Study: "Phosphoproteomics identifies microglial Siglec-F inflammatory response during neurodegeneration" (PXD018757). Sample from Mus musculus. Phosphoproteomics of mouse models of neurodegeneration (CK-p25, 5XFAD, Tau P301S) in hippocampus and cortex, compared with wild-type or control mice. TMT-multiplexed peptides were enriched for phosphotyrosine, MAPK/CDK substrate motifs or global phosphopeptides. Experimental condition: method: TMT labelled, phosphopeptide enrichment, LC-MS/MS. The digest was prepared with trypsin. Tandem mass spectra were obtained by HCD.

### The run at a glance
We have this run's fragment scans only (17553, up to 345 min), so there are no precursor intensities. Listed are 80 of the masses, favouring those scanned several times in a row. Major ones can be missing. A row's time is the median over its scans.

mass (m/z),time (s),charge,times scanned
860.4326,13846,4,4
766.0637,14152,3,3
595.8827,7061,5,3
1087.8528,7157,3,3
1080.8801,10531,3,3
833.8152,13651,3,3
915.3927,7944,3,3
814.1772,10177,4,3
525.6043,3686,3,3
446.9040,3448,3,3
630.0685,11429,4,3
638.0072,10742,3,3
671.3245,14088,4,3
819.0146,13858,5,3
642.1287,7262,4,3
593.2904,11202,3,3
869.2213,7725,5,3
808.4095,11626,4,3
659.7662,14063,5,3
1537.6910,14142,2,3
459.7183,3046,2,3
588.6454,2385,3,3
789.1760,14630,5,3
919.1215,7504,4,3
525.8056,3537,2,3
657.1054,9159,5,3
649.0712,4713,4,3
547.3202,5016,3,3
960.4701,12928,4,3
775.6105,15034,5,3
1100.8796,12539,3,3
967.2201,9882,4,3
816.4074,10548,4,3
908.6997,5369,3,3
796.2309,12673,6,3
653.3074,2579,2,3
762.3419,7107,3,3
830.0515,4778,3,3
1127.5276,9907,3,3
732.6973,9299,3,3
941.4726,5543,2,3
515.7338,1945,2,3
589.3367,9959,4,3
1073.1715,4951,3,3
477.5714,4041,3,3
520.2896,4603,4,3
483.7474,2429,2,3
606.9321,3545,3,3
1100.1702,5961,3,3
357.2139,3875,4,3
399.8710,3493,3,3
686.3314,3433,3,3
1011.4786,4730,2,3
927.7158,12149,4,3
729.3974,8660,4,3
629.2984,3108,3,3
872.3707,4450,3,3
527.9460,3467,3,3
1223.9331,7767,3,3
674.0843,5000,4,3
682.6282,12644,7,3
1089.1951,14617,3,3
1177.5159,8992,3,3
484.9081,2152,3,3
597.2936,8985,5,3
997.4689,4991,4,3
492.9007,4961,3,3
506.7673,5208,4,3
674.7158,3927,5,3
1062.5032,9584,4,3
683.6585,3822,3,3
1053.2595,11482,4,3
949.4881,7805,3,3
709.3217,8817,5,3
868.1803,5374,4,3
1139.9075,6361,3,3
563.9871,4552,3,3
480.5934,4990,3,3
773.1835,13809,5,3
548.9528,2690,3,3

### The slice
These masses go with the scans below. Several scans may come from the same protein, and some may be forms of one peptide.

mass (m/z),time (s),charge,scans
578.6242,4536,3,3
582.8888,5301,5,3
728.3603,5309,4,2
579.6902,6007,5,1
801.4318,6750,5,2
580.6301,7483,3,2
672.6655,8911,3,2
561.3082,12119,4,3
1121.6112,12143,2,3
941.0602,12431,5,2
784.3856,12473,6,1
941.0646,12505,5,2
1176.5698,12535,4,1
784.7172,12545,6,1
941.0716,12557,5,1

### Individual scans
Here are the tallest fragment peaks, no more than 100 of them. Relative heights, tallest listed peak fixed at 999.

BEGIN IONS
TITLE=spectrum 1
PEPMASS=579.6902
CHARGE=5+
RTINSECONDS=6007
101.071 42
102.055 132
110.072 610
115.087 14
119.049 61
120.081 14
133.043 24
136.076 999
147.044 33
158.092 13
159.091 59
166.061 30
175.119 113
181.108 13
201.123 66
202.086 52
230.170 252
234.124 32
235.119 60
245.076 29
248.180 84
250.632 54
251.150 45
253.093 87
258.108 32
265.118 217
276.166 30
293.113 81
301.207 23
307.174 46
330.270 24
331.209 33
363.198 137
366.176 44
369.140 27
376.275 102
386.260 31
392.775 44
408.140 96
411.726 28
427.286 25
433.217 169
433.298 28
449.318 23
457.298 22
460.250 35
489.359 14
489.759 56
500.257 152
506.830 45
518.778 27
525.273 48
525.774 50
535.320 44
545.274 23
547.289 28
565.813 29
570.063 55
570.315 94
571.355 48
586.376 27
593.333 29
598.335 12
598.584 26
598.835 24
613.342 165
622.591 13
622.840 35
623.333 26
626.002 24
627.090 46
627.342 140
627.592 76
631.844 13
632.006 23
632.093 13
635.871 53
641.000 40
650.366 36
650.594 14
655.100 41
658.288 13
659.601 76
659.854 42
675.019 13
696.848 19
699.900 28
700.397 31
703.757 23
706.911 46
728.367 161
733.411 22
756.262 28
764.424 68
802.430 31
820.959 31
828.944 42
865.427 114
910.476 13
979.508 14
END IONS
Proposed peptide: (+229.16)-APHWTSASLTEAAAHPHS(+79.97)PEMK(+229.16)
Probability correct: 70%
Other possibilities: (+229.16)-APHWTSAS(+79.97)LTEAAAHPHSPEMK(+229.16) (prob. 10%); (+229.16)-APHWTS(+79.97)ASLTEAAAHPHSPEMK(+229.16) (prob. 5%)
The peaks do not settle the modification site.
Matched peaks (first sequence):
376.28  y1
733.41  y4
301.21  b1
535.32  b3
411.73  b5^2
802.43  y5-H3PO4
518.78  y7-H3PO4^2
525.27  b8-H2O^2
102.06  imm(E)
110.07  imm(H)
159.09  imm(W)
230.17  cleaved tag
525.77  b8-H2O^2+i

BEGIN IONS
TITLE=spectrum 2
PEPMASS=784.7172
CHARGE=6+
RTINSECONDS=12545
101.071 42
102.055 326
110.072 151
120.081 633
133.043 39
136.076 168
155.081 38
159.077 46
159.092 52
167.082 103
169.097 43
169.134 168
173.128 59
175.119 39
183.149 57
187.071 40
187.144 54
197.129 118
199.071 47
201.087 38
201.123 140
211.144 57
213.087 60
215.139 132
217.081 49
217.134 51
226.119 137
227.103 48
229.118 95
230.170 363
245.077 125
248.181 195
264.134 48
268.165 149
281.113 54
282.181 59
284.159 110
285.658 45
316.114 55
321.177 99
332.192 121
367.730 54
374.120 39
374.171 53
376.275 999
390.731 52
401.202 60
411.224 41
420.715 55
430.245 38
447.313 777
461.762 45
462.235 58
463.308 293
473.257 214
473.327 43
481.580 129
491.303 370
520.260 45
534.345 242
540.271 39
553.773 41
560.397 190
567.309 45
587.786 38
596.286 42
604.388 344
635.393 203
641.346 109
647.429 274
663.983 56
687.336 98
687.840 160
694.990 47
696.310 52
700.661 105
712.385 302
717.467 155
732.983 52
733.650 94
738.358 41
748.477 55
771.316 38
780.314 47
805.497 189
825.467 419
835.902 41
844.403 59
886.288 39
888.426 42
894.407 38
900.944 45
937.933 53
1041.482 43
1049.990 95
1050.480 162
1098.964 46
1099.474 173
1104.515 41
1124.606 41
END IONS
Proposed peptide: (+229.16)-DQPAALPLAEETANLPPS(+79.97)PPPS(+79.97)PASEQTATVEEDLLTASK(+229.16) at M+2
Probability correct: 20%
Other possibilities: (+229.16)-DQPAALPLAEET(+79.97)AN(+0.98)LPPS(+79.97)PPPSPASEQTATVEEDLLTASK(+229.16) at M+1 (prob. 10%)
Matched peaks (first sequence):
376.28  y1
463.31  y2
534.35  y3
635.39  y4
748.48  y5
473.26  b2
641.35  b4
712.39  b5
825.47  b6
282.18  int. ALP
374.12  int. EED
401.20  int. ATVE
411.22  int. PLAE
540.27  int. PLAEE
101.07  imm(Q)
102.06  imm(E)
230.17  cleaved tag

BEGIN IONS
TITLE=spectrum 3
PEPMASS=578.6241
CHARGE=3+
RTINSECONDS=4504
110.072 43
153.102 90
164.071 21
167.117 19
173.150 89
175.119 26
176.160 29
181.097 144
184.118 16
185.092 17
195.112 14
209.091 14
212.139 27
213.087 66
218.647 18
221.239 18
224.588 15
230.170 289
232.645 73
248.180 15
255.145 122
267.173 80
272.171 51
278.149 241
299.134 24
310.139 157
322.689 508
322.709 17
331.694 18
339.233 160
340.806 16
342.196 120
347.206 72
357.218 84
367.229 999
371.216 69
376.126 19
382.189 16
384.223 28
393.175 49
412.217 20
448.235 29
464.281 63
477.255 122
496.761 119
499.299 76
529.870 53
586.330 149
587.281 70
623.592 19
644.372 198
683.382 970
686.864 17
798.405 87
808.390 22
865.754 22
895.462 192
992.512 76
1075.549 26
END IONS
Proposed peptide: (+229.16)-HPPT(+79.97)PPDPSGGLPR
Probability correct: 99%
Matched peaks:
175.12  y1
272.17  y2
499.30  y5
586.33  y6
683.38  y7
342.20  y7^2
798.41  y8
895.46  y9
448.24  y9^2
992.51  y10
496.76  y10^2
367.23  b1
184.12  b1^2
464.28  b2
232.65  b2^2
255.15  y2-NH3
1075.55  y11-H3PO4
644.37  b4-H3PO4
322.69  b4-H3PO4^2
371.22  b5-H3PO4^2
477.26  b7-H3PO4^2
339.23  a1
167.12  int. PP-CO
185.09  int. PS
195.11  int. PP
213.09  int. PD
299.13  int. PSGG
310.14  int. PPD
376.13  int. PPT(+79.97)
412.22  int. PSGGL
110.07  imm(H)
230.17  cleaved tag

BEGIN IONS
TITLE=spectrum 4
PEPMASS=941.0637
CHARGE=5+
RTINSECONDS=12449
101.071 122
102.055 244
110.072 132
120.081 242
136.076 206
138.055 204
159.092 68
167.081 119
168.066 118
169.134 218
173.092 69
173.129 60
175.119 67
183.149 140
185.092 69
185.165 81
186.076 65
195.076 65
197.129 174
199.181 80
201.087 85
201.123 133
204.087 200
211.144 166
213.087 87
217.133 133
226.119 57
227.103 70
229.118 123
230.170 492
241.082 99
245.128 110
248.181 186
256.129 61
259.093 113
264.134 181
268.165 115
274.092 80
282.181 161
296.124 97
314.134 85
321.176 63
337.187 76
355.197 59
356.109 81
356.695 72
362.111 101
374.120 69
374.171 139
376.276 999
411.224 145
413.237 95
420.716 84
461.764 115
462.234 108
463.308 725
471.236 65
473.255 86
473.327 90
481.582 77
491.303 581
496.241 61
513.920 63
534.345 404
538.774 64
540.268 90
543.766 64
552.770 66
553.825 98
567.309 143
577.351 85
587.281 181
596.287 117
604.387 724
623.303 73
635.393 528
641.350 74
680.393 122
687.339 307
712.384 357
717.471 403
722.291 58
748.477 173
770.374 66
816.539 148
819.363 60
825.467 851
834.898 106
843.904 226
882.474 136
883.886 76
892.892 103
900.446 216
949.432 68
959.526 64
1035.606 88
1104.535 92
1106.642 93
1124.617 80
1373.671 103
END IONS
Proposed peptide: (+229.16)-DQPAALPLAEETANLPPS(+79.97)PPPS(+79.97)PASEQTATVEEDLLTASK(+229.16)
Probability correct: 40%
Other possibilities: (+229.16)-DQPAALPLAEETANLPPS(+79.97)PPPSPAS(+79.97)EQTATVEEDLLTASK(+229.16) (prob. 10%); (+229.16)-DQPAALPLAEETANLPPSPPPS(+79.97)PAS(+79.97)EQTATVEEDLLTASK(+229.16) (prob. 10%); (+229.16)-DQPAALPLAEETANLPPS(+79.97)PPPSPASEQTAT(+79.97)VEEDLLTASK(+229.16) (prob. 5%)
The peaks do not settle the modification site.
Matched peaks (first sequence):
376.28  y1
463.31  y2
534.35  y3
635.39  y4
748.48  y5
473.26  b2
641.35  b4
712.38  b5
825.47  b6
1035.61  b8
1106.64  b9
256.13  int. PAS
282.18  int. ALP
356.11  int. EED-H2O
362.11  int. PPS(+79.97)
374.12  int. EED
411.22  int. PLAE
540.27  int. PLAEE
101.07  imm(Q)
102.06  imm(E)
230.17  cleaved tag

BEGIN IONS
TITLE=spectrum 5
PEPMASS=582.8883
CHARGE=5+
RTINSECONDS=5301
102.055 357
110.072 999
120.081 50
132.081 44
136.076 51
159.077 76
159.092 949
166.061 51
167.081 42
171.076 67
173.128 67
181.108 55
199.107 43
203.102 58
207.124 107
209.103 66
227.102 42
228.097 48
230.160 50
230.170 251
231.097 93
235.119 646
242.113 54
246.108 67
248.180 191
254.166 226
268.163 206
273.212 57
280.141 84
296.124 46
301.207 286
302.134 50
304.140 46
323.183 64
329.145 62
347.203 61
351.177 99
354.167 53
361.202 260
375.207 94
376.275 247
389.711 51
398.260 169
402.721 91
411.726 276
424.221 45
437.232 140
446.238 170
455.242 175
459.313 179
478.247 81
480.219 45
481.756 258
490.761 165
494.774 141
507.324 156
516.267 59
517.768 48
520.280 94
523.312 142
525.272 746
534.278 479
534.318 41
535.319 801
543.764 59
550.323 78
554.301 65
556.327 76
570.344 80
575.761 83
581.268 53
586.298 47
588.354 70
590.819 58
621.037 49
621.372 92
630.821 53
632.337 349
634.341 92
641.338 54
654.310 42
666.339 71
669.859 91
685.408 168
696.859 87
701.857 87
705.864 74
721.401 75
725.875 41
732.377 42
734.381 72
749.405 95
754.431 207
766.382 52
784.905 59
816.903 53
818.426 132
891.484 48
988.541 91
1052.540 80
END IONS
Proposed peptide: (+229.16)-APHWTSASLTEAAAHPHS(+79.97)PEM(+15.99)K(+229.16)
Probability correct: 99%
Matched peaks:
376.28  y1
523.31  y2
749.41  y4
375.21  y4^2
575.76  y7^2
301.21  b1
398.26  b2
535.32  b3
268.16  b3^2
721.40  b4
361.20  b4^2
411.73  b5^2
455.24  b6^2
490.76  b7^2
534.28  b8^2
590.82  b9^2
641.34  b10^2
705.86  b11^2
459.31  y2-CH4SO
588.35  y3-CH4SO
634.34  y3-H2O
685.41  y4-CH4SO
732.38  y4-NH3
818.43  y5-H3PO4
478.25  y6-H3PO4^2
1052.54  y7-H3PO4
543.76  y7-CH4SO^2
630.82  y9-H3PO4^2
666.34  y10-H3PO4^2
701.86  y11-H3PO4^2
766.38  y12-H3PO4^2
816.90  y13-H3PO4^2
402.72  b5-H2O^2
446.24  b6-H2O^2
481.76  b7-H2O^2
525.27  b8-H2O^2
632.34  b10-H2O^2
696.86  b11-H2O^2
273.21  a1
507.32  a3
159.08  int. SA
181.11  int. AH-CO
199.11  int. PE-CO
203.10  int. TE-CO
207.12  int. PH-CO
209.10  int. AH
227.10  int. PE
228.10  int. SAS-H2O
231.10  int. TE
235.12  int. PH
246.11  int. SAS
280.14  int. AAH
302.13  int. TEA
351.18  int. AAAH
102.06  imm(E)
110.07  imm(H)
159.09  imm(W)
230.17  cleaved tag

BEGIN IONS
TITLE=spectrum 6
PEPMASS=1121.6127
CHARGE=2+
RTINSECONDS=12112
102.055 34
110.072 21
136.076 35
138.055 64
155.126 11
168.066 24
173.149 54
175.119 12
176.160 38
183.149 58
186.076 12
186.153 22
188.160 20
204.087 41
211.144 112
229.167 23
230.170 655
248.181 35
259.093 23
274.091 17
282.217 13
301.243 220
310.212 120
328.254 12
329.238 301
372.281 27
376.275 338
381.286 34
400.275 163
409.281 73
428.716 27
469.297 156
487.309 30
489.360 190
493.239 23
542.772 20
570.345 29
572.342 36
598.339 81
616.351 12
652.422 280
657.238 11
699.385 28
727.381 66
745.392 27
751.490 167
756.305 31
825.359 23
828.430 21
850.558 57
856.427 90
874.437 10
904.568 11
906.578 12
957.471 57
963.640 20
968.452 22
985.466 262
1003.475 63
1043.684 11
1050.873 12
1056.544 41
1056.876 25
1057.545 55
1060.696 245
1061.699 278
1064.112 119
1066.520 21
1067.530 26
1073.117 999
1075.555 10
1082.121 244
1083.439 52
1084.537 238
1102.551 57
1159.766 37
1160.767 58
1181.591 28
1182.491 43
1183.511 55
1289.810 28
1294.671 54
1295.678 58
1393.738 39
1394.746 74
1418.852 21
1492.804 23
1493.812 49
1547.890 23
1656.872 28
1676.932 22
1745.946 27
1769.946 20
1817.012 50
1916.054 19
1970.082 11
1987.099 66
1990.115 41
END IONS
Proposed peptide: (+229.16)-VAS(+79.97)EEEEVPLVVYLK(+229.16)
Probability correct: 99%
Matched peaks:
376.28  y1
489.36  y2
652.42  y3
751.49  y4
850.56  y5
963.64  y6
1060.70  y7
1159.77  y8
329.24  b1
400.28  b2
825.36  b5
1083.44  b7
469.30  b3-H3PO4
598.34  b4-H3PO4
727.38  b5-H3PO4
856.43  b6-H3PO4
985.47  b7-H3PO4
1084.54  b8-H3PO4
1181.59  b9-H3PO4
1294.67  b10-H3PO4
1393.74  b11-H3PO4
1492.80  b12-H3PO4
301.24  a1
372.28  a2
183.15  int. PL-CO
211.14  int. PL
259.09  int. EE
310.21  int. VPL
409.28  int. VPLV
572.34  int. PLVVY
102.06  imm(E)
136.08  imm(Y)
230.17  cleaved tag
1061.70  y7+i
1295.68  b10-H3PO4+i

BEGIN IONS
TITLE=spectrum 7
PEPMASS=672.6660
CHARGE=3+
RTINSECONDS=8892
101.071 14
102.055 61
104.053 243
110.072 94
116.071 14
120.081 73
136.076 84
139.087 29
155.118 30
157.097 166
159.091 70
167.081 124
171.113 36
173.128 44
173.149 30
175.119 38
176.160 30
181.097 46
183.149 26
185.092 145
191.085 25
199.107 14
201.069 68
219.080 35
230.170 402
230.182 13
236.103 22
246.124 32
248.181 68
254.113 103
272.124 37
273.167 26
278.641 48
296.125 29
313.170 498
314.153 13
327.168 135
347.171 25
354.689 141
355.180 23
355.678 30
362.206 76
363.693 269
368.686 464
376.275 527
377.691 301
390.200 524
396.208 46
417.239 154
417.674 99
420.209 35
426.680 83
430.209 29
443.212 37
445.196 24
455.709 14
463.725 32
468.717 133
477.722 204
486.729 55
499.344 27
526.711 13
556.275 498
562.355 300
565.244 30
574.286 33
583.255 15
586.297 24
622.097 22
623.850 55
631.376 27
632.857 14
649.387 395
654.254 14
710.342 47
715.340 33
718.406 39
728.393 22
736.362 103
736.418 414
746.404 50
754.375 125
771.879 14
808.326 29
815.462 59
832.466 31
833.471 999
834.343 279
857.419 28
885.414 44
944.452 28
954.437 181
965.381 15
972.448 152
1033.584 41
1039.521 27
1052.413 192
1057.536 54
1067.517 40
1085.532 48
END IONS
Proposed peptide: (+229.16)-C(+57.02)PS(+79.97)PTMSLPSSWK(+229.16)
Probability correct: 99%
Matched peaks:
376.28  y1
562.36  y2
649.39  y3
736.42  y4
833.47  y5
417.24  y5^2
1033.58  y7
390.20  b1
654.25  b3
273.17  y2-NH3^2
631.38  y3-H2O
718.41  y4-H2O
815.46  y5-H2O
556.28  b3-H3PO4
754.38  b5-H3PO4
834.34  b5-H2O
885.41  b6-H3PO4
965.38  b6-H2O
972.45  b7-H3PO4
1052.41  b7-H2O
1085.53  b8-H3PO4
362.21  a1
157.10  int. PS-CO
167.08  int. PS-H2O
171.11  int. PT-CO
181.10  int. PT-H2O
185.09  int. PS
191.09  int. MS-CO
199.11  int. PT
201.07  int. MS-H2O
219.08  int. MS
254.11  int. PSS-H2O
272.12  int. PSS
104.05  imm(M)
159.09  imm(W)
230.17  cleaved tag

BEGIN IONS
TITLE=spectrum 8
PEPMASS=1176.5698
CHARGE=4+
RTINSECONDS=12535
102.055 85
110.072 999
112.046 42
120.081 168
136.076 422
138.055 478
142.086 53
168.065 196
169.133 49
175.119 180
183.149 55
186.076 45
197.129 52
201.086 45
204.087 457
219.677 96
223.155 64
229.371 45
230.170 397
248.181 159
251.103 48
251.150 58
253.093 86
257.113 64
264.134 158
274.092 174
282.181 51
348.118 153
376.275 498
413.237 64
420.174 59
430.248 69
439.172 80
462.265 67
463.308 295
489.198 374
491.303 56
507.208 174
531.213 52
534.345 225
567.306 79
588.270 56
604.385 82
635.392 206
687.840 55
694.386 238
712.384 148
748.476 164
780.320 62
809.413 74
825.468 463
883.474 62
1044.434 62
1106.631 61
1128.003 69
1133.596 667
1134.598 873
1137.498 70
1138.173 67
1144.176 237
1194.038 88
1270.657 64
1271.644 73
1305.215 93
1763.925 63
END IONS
Proposed peptide: (+229.16)-DQPAALPLAEETANLPPS(+79.97)PPPS(+79.97)PASEQTATVEEDLLTASK(+229.16) at M+2
Probability correct: 20%
Other possibilities: (+229.16)-DQPAALPLAEETAN(+0.98)LPPS(+79.97)PPPS(+79.97)PASEQTATVEEDLLTASK(+229.16) at M+1 (prob. 10%); (+229.16)-DQPAALPLAEETANLPPS(+79.97)PPPS(+79.97)PASEQ(+0.98)TATVEEDLLTASK(+229.16) at M+1 (prob. 5%)
The 1 Da shift has two readings: isotope or deamidation.
Matched peaks (first sequence):
376.28  y1
463.31  y2
534.35  y3
635.39  y4
748.48  y5
712.38  b5
825.47  b6
1106.63  b9
1763.93  b15
223.16  y2-H2O^2
282.18  int. ALP
102.06  imm(E)
230.17  cleaved tag

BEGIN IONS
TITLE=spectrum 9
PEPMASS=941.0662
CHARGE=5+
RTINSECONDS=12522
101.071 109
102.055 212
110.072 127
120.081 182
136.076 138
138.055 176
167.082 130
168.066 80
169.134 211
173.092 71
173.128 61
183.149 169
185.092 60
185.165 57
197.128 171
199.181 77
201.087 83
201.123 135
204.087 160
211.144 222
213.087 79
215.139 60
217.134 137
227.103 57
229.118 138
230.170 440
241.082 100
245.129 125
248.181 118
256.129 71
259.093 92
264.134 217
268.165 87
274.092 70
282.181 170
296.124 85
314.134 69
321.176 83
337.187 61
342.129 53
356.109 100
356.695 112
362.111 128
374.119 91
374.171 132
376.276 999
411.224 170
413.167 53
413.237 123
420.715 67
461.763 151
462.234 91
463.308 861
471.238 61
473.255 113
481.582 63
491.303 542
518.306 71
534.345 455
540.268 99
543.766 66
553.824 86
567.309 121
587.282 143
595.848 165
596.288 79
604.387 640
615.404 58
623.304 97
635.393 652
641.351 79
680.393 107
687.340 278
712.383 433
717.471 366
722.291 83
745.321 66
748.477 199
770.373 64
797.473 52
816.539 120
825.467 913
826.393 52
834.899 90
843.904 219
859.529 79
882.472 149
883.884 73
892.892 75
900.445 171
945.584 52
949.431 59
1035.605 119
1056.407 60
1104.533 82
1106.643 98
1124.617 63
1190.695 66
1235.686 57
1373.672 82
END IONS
Proposed peptide: (+229.16)-DQPAALPLAEETANLPPS(+79.97)PPPS(+79.97)PASEQTATVEEDLLTASK(+229.16)
Probability correct: 40%
Other possibilities: (+229.16)-DQPAALPLAEETANLPPS(+79.97)PPPSPAS(+79.97)EQTATVEEDLLTASK(+229.16) (prob. 10%); (+229.16)-DQPAALPLAEETANLPPSPPPS(+79.97)PAS(+79.97)EQTATVEEDLLTASK(+229.16) (prob. 10%); (+229.16)-DQPAALPLAEETANLPPS(+79.97)PPPSPASEQTAT(+79.97)VEEDLLTASK(+229.16) (prob. 5%)
The peaks do not settle the modification site.
Matched peaks (first sequence):
376.28  y1
463.31  y2
534.35  y3
635.39  y4
748.48  y5
473.26  b2
641.35  b4
712.38  b5
825.47  b6
1035.61  b8
1106.64  b9
1235.69  b10
797.47  a6
256.13  int. PAS
282.18  int. ALP
356.11  int. EED-H2O
362.11  int. PPS(+79.97)
374.12  int. EED
411.22  int. PLAE
540.27  int. PLAEE
101.07  imm(Q)
102.06  imm(E)
230.17  cleaved tag

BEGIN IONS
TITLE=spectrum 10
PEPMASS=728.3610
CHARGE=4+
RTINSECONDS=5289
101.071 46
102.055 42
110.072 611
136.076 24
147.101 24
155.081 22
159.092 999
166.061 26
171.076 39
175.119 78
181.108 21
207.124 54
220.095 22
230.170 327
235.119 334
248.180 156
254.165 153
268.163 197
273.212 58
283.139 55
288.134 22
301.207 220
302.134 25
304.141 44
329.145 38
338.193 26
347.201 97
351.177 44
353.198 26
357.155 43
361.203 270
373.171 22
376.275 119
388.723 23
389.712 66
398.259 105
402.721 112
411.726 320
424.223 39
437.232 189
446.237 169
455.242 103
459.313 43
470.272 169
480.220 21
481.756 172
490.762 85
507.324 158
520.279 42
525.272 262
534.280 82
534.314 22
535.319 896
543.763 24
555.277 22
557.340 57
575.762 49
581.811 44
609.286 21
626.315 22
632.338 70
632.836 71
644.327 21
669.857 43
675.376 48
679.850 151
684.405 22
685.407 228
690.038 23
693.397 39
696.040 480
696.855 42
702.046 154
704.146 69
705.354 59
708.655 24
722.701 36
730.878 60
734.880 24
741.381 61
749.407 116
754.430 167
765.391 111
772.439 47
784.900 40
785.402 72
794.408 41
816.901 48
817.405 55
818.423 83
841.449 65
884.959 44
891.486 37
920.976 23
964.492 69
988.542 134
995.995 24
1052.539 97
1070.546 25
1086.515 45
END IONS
The same neutral mass as scan 5, in a different charge state and at about the same time. Shared peaks include scan 5's b4^2, b5^2, b6^2, b7^2, b8^2, y1, y4 and y7^2.
Proposed peptide: (+229.16)-APHWTSASLTEAAAHPHS(+79.97)PEM(+15.99)K(+229.16)
Probability correct: 85%
Other possibilities: (+229.16)-APHWTS(+79.97)ASLTEAAAHPHSPEM(+15.99)K(+229.16) (prob. 5%)
The peaks do not settle the modification site.
Matched peaks (first sequence):
376.28  y1
749.41  y4
575.76  y7^2
301.21  b1
398.26  b2
535.32  b3
268.16  b3^2
361.20  b4^2
411.73  b5^2
455.24  b6^2
490.76  b7^2
534.28  b8^2
741.38  b12^2
459.31  y2-CH4SO
685.41  y4-CH4SO
818.42  y5-H3PO4
1052.54  y7-H3PO4
1086.52  y7-CH4SO
543.76  y7-CH4SO^2
816.90  y13-H3PO4^2
996.00  y17-H3PO4^2
402.72  b5-H2O^2
446.24  b6-H2O^2
481.76  b7-H2O^2
525.27  b8-H2O^2
581.81  b9-H2O^2
632.34  b10-H2O^2
696.86  b11-H2O^2
273.21  a1
507.32  a3
207.12  int. PH-CO
235.12  int. PH
288.13  int. WT
302.13  int. TEA
351.18  int. AAAH
373.17  int. TEAA
102.06  imm(E)
110.07  imm(H)
159.09  imm(W)
230.17  cleaved tag
632.84  b10-H2O^2+i
817.41  y13-H3PO4^2+i

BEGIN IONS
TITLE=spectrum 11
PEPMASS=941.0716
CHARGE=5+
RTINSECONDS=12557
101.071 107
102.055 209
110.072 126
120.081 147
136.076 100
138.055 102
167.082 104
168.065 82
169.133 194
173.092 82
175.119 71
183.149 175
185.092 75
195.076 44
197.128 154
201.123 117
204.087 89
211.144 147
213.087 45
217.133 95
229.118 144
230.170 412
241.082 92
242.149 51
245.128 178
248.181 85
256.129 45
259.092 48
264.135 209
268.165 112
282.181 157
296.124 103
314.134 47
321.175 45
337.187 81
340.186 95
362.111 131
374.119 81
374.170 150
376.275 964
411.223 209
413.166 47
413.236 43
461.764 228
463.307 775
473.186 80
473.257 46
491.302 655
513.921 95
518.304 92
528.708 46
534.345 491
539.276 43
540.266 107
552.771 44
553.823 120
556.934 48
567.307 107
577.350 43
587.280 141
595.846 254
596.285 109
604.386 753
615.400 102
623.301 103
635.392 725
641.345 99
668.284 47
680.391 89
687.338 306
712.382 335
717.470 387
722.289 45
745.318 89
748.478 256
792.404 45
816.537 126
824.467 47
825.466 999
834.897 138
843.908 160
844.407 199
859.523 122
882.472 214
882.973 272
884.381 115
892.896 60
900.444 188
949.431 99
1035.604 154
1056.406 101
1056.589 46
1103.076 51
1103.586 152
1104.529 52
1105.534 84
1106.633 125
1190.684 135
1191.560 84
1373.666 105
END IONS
Proposed peptide: (+229.16)-DQPAALPLAEETANLPPS(+79.97)PPPS(+79.97)PASEQTATVEEDLLTASK(+229.16)
Probability correct: 40%
Other possibilities: (+229.16)-DQPAALPLAEETANLPPS(+79.97)PPPSPAS(+79.97)EQTATVEEDLLTASK(+229.16) (prob. 10%); (+229.16)-DQPAALPLAEETANLPPSPPPS(+79.97)PAS(+79.97)EQTATVEEDLLTASK(+229.16) (prob. 10%); (+229.16)-DQPAALPLAEETANLPPS(+79.97)PPPSPASEQTAT(+79.97)VEEDLLTASK(+229.16) (prob. 5%)
The peaks do not settle the modification site.
Matched peaks (first sequence):
376.28  y1
463.31  y2
534.35  y3
635.39  y4
748.48  y5
473.26  b2
641.35  b4
712.38  b5
825.47  b6
1035.60  b8
1106.63  b9
256.13  int. PAS
282.18  int. ALP
362.11  int. PPS(+79.97)
374.12  int. EED
411.22  int. PLAE
473.19  int. VEED
540.27  int. PLAEE
101.07  imm(Q)
102.06  imm(E)
230.17  cleaved tag

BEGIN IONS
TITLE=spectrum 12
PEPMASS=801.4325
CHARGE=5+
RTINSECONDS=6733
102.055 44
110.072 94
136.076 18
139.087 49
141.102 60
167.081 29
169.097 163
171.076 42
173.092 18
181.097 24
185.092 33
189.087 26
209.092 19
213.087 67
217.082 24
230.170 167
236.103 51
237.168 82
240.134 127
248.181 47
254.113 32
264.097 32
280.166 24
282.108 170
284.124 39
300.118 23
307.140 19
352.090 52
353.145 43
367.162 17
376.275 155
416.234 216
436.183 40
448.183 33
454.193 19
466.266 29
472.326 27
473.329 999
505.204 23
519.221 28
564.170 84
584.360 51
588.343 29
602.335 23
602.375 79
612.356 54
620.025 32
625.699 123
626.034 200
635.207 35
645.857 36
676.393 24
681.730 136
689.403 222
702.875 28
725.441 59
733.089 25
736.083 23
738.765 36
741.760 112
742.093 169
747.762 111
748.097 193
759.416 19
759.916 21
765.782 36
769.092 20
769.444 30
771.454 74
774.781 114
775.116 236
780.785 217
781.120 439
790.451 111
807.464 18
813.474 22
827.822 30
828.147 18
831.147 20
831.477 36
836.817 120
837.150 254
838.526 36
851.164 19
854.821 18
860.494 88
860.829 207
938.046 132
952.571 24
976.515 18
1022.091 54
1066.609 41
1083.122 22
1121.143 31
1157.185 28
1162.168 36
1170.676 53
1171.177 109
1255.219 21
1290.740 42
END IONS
Proposed peptide: (+229.16)-ADPVLLNNHSNLK(+229.16)PAPTVPAAPSS(+79.97)PDATSEPK(+229.16)
Probability correct: 75%
Other possibilities: (+229.16)-ADPVLLNNHSNLK(+229.16)PAPTVPAAPS(+79.97)SPDATSEPK(+229.16) (prob. 25%)
The peaks do not settle the modification site.
Matched peaks (first sequence):
376.28  y1
473.33  y2
237.17  y2^2
602.38  y3
689.40  y4
790.45  y5
976.52  y7
416.23  b2
612.36  b4
725.44  b5
838.53  b6
952.57  b7
1066.61  b8
602.34  b9^2
645.86  b10^2
702.88  b11^2
759.42  b12^2
938.05  b13^2
625.70  b13^3
1022.09  b15^2
681.73  b15^3
1121.14  b17^2
747.76  b17^3
1170.68  b18^2
780.79  b18^3
836.82  b20^3
860.49  b21^3
584.36  y3-H2O
1162.17  b18-NH3^2
141.10  int. PA-CO
167.08  int. PS-H2O
169.10  int. PA
171.08  int. TS-H2O
173.09  int. AT
185.09  int. PS
189.09  int. TS
213.09  int. DP
217.08  int. SE
240.13  int. PAA
284.12  int. PDA
352.09  int. PSS(+79.97)
466.27  int. PAPTV
564.17  int. PSS(+79.97)PD
635.21  int. PSS(+79.97)PDA
102.06  imm(E)
110.07  imm(H)
230.17  cleaved tag
626.03  b13^3+i
748.10  b17^3+i
759.92  b12^2+i
781.12  b18^3+i
837.15  b20^3+i
860.83  b21^3+i
1171.18  b18^2+i

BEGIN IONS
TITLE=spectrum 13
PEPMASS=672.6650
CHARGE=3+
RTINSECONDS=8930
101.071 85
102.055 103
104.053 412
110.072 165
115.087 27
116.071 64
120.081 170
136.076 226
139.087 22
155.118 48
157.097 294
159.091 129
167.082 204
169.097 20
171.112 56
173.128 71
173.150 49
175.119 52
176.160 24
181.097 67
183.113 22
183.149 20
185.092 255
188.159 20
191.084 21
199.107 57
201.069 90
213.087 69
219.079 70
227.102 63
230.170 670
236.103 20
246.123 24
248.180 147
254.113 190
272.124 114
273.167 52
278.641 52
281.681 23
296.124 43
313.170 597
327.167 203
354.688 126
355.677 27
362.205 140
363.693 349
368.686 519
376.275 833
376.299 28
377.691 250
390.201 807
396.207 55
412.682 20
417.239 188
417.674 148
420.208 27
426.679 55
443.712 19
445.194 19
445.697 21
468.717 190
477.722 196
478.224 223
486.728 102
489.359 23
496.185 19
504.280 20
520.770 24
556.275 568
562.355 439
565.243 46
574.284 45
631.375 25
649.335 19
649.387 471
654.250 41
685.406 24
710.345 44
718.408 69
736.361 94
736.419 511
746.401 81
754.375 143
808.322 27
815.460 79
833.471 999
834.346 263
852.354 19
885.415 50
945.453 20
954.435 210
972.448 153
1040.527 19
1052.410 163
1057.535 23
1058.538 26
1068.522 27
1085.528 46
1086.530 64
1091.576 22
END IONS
Same precursor as scan 7. The peaks in common include that scan's b1, b3, y1, y2, y3, y4, y5 and y5^2.
Proposed peptide: (+229.16)-C(+57.02)PS(+79.97)PTMSLPSSWK(+229.16)
Probability correct: 99%
Matched peaks:
376.28  y1
562.36  y2
281.68  y2^2
649.39  y3
736.42  y4
833.47  y5
417.24  y5^2
390.20  b1
654.25  b3
852.35  b5
273.17  y2-NH3^2
631.38  y3-H2O
718.41  y4-H2O
815.46  y5-H2O
556.28  b3-H3PO4
754.38  b5-H3PO4
834.35  b5-H2O
885.42  b6-H3PO4
972.45  b7-H3PO4
1052.41  b7-H2O
1085.53  b8-H3PO4
362.21  a1
157.10  int. PS-CO
167.08  int. PS-H2O
171.11  int. PT-CO
181.10  int. PT-H2O
185.09  int. PS
191.08  int. MS-CO
199.11  int. PT
201.07  int. MS-H2O
219.08  int. MS
254.11  int. PSS-H2O
272.12  int. PSS
104.05  imm(M)
159.09  imm(W)
230.17  cleaved tag

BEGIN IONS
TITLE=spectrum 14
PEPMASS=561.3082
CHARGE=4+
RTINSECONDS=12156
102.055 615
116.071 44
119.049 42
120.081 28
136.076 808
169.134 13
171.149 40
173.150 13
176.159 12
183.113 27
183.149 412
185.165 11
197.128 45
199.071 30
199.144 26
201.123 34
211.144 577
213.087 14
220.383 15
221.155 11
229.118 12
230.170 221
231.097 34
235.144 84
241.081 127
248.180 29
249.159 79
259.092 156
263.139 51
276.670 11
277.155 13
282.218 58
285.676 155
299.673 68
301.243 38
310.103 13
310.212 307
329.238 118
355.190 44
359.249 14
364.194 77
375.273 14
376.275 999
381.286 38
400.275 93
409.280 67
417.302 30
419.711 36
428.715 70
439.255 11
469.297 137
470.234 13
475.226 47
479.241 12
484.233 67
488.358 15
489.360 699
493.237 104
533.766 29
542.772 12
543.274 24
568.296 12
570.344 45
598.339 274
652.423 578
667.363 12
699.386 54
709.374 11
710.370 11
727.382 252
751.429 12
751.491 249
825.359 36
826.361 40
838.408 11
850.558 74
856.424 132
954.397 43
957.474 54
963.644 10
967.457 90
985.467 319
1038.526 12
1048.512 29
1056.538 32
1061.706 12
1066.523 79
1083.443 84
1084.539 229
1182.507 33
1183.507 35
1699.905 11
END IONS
The same neutral mass as scan 6, in a different charge state. Shared peaks include scan 6's b5, b7, y1, y2, y3, y4, y5 and y6.
Proposed peptide: (+229.16)-VAS(+79.97)EEEEVPLVVYLK(+229.16)
Probability correct: 99%
Matched peaks:
376.28  y1
489.36  y2
652.42  y3
751.49  y4
850.56  y5
963.64  y6
329.24  b1
400.28  b2
825.36  b5
954.40  b6
1083.44  b7
1182.51  b8
359.25  y1-NH3
469.30  b3-H3PO4
598.34  b4-H3PO4
727.38  b5-H3PO4
856.42  b6-H3PO4
985.47  b7-H3PO4
1084.54  b8-H3PO4
301.24  a1
169.13  int. VP-CO
171.15  int. VV-CO
183.15  int. PL-CO
197.13  int. VP
199.14  int. VV
201.12  int. EV-CO
211.14  int. PL
229.12  int. EV
231.10  int. EE-CO
235.14  int. VY-CO
241.08  int. EE-H2O
249.16  int. YL-CO
259.09  int. EE
263.14  int. VY
277.16  int. YL
310.21  int. VPL
409.28  int. VPLV
439.26  int. EVPL
102.06  imm(E)
136.08  imm(Y)
230.17  cleaved tag
1183.51  b8+i

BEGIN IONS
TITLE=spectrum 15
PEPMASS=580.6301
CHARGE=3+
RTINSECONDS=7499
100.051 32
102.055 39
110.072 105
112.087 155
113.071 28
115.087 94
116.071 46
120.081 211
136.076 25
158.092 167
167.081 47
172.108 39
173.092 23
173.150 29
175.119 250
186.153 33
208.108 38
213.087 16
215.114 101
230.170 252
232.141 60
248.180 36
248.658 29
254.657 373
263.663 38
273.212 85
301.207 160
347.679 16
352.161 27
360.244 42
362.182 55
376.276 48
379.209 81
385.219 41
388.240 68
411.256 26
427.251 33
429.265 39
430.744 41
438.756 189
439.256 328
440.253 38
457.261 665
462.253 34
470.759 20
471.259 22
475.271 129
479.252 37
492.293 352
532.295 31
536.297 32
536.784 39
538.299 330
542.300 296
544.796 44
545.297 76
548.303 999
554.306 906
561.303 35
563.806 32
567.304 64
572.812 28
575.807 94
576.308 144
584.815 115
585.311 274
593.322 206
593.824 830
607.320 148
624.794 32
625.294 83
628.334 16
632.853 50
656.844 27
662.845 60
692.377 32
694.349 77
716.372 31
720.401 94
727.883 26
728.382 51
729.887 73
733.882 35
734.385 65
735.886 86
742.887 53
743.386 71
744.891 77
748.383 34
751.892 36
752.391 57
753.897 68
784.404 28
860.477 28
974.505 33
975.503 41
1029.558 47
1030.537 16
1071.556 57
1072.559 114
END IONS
Proposed peptide: (+229.16)-ASS(+79.97)PPDRIDIFGR
Probability correct: 99%
Matched peaks:
175.12  y1
232.14  y2
379.21  y3
492.29  y4
607.32  y5
720.40  y6
438.76  y7^2
544.80  y9^2
593.32  y10^2
301.21  b1
388.24  b2
624.79  b9^2
158.09  y1-NH3
215.11  y2-NH3
362.18  y3-NH3
475.27  y4-NH3
974.51  y8-NH3
1071.56  y9-NH3
584.82  y10-NH3^2
457.26  b3-H3PO4
575.81  b9-H3PO4^2
273.21  a1
360.24  a2
385.22  int. DRI
694.35  int. PPDRID
112.09  imm(R-NH3)
120.08  imm(F)
230.17  cleaved tag
975.50  y8-NH3+i

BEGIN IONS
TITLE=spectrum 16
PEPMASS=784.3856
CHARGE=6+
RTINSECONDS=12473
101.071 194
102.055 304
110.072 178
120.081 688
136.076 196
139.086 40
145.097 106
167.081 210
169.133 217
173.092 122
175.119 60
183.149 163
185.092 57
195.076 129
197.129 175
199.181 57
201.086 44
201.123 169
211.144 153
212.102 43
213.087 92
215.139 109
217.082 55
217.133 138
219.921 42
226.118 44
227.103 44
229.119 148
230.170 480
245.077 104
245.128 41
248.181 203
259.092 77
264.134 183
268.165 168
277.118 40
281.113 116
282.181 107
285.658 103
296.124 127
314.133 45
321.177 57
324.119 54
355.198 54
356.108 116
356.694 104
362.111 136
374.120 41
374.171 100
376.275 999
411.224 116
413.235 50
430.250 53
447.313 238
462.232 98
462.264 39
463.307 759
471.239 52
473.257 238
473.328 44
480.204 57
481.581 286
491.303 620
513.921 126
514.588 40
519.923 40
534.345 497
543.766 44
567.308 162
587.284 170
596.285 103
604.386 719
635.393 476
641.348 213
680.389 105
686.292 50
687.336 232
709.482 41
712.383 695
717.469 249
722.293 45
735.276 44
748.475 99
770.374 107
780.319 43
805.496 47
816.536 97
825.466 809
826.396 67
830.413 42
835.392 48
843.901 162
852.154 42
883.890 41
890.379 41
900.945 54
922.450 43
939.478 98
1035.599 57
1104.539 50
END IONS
Proposed peptide: (+229.16)-DQPAALPLAEETANLPPS(+79.97)PPPS(+79.97)PASEQTATVEEDLLTASK(+229.16)
Probability correct: 30%
Other possibilities: (+229.16)-DQPAALPLAEET(+79.97)ANLPPS(+79.97)PPPSPASEQTATVEEDLLTASK(+229.16) (prob. 10%); (+229.16)-DQPAALPLAEET(+79.97)ANLPPSPPPS(+79.97)PASEQTATVEEDLLTASK(+229.16) (prob. 10%); (+229.16)-DQPAALPLAEETANLPPS(+79.97)PPPSPAS(+79.97)EQTATVEEDLLTASK(+229.16) (prob. 5%)
The peaks do not settle the modification site.
Matched peaks (first sequence):
376.28  y1
463.31  y2
534.35  y3
635.39  y4
748.48  y5
473.26  b2
641.35  b4
712.38  b5
825.47  b6
1035.60  b8
282.18  int. ALP
356.11  int. EED-H2O
362.11  int. PPS(+79.97)
374.12  int. EED
411.22  int. PLAE
101.07  imm(Q)
102.06  imm(E)
230.17  cleaved tag

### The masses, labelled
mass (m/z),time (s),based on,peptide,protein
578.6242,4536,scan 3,(+229.16)-HPPT(+79.97)PPDPSGGLPR,Gabbr1
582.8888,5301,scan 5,(+229.16)-APHWTSASLTEAAAHPHS(+79.97)PEM(+15.99)K(+229.16),Map2
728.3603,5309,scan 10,(+229.16)-APHWTSASLTEAAAHPHS(+79.97)PEM(+15.99)K(+229.16) (site uncertain),Map2
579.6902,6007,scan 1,(+229.16)-APHWTSASLTEAAAHPHS(+79.97)PEMK(+229.16) (site uncertain),Map2
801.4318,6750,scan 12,(+229.16)-ADPVLLNNHSNLK(+229.16)PAPTVPAAPSS(+79.97)PDATSEPK(+229.16) (site uncertain),Cend1
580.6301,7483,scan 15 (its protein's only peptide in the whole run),(+229.16)-ASS(+79.97)PPDRIDIFGR,Arglu1 (rests on one peptide)
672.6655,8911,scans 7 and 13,(+229.16)-C(+57.02)PS(+79.97)PTMSLPSSWK(+229.16),Synpo
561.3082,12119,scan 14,(+229.16)-VAS(+79.97)EEEEVPLVVYLK(+229.16),Synpo
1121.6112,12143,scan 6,(+229.16)-VAS(+79.97)EEEEVPLVVYLK(+229.16),Synpo
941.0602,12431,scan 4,(+229.16)-DQPAALPLAEETANLPPS(+79.97)PPPS(+79.97)PASEQTATVEEDLLTASK(+229.16) (only a guess),"a variant or close relative of Map2, if the peptide is right"
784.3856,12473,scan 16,(+229.16)-DQPAALPLAEETANLPPS(+79.97)PPPS(+79.97)PASEQTATVEEDLLTASK(+229.16) (only a guess),"a variant or close relative of Map2, if the peptide is right"
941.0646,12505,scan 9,(+229.16)-DQPAALPLAEETANLPPS(+79.97)PPPS(+79.97)PASEQTATVEEDLLTASK(+229.16) (only a guess),"a variant or close relative of Map2, if the peptide is right"
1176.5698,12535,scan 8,(+229.16)-DQPAALPLAEETANLPPS(+79.97)PPPS(+79.97)PASEQTATVEEDLLTASK(+229.16) at M+2 (only a guess),"a variant or close relative of Map2, if the peptide is right"
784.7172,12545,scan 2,(+229.16)-DQPAALPLAEETANLPPS(+79.97)PPPS(+79.97)PASEQTATVEEDLLTASK(+229.16) at M+2 (only a guess),"a variant or close relative of Map2, if the peptide is right"
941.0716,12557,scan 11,(+229.16)-DQPAALPLAEETANLPPS(+79.97)PPPS(+79.97)PASEQTATVEEDLLTASK(+229.16) (only a guess),"a variant or close relative of Map2, if the peptide is right"

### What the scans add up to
- Scans 6, 7, 13 and 14: 2 peptides of Synaptopodin (Synpo, Q8CC35). These scans cover residues 256-270 and 738-750 of its 929 residues.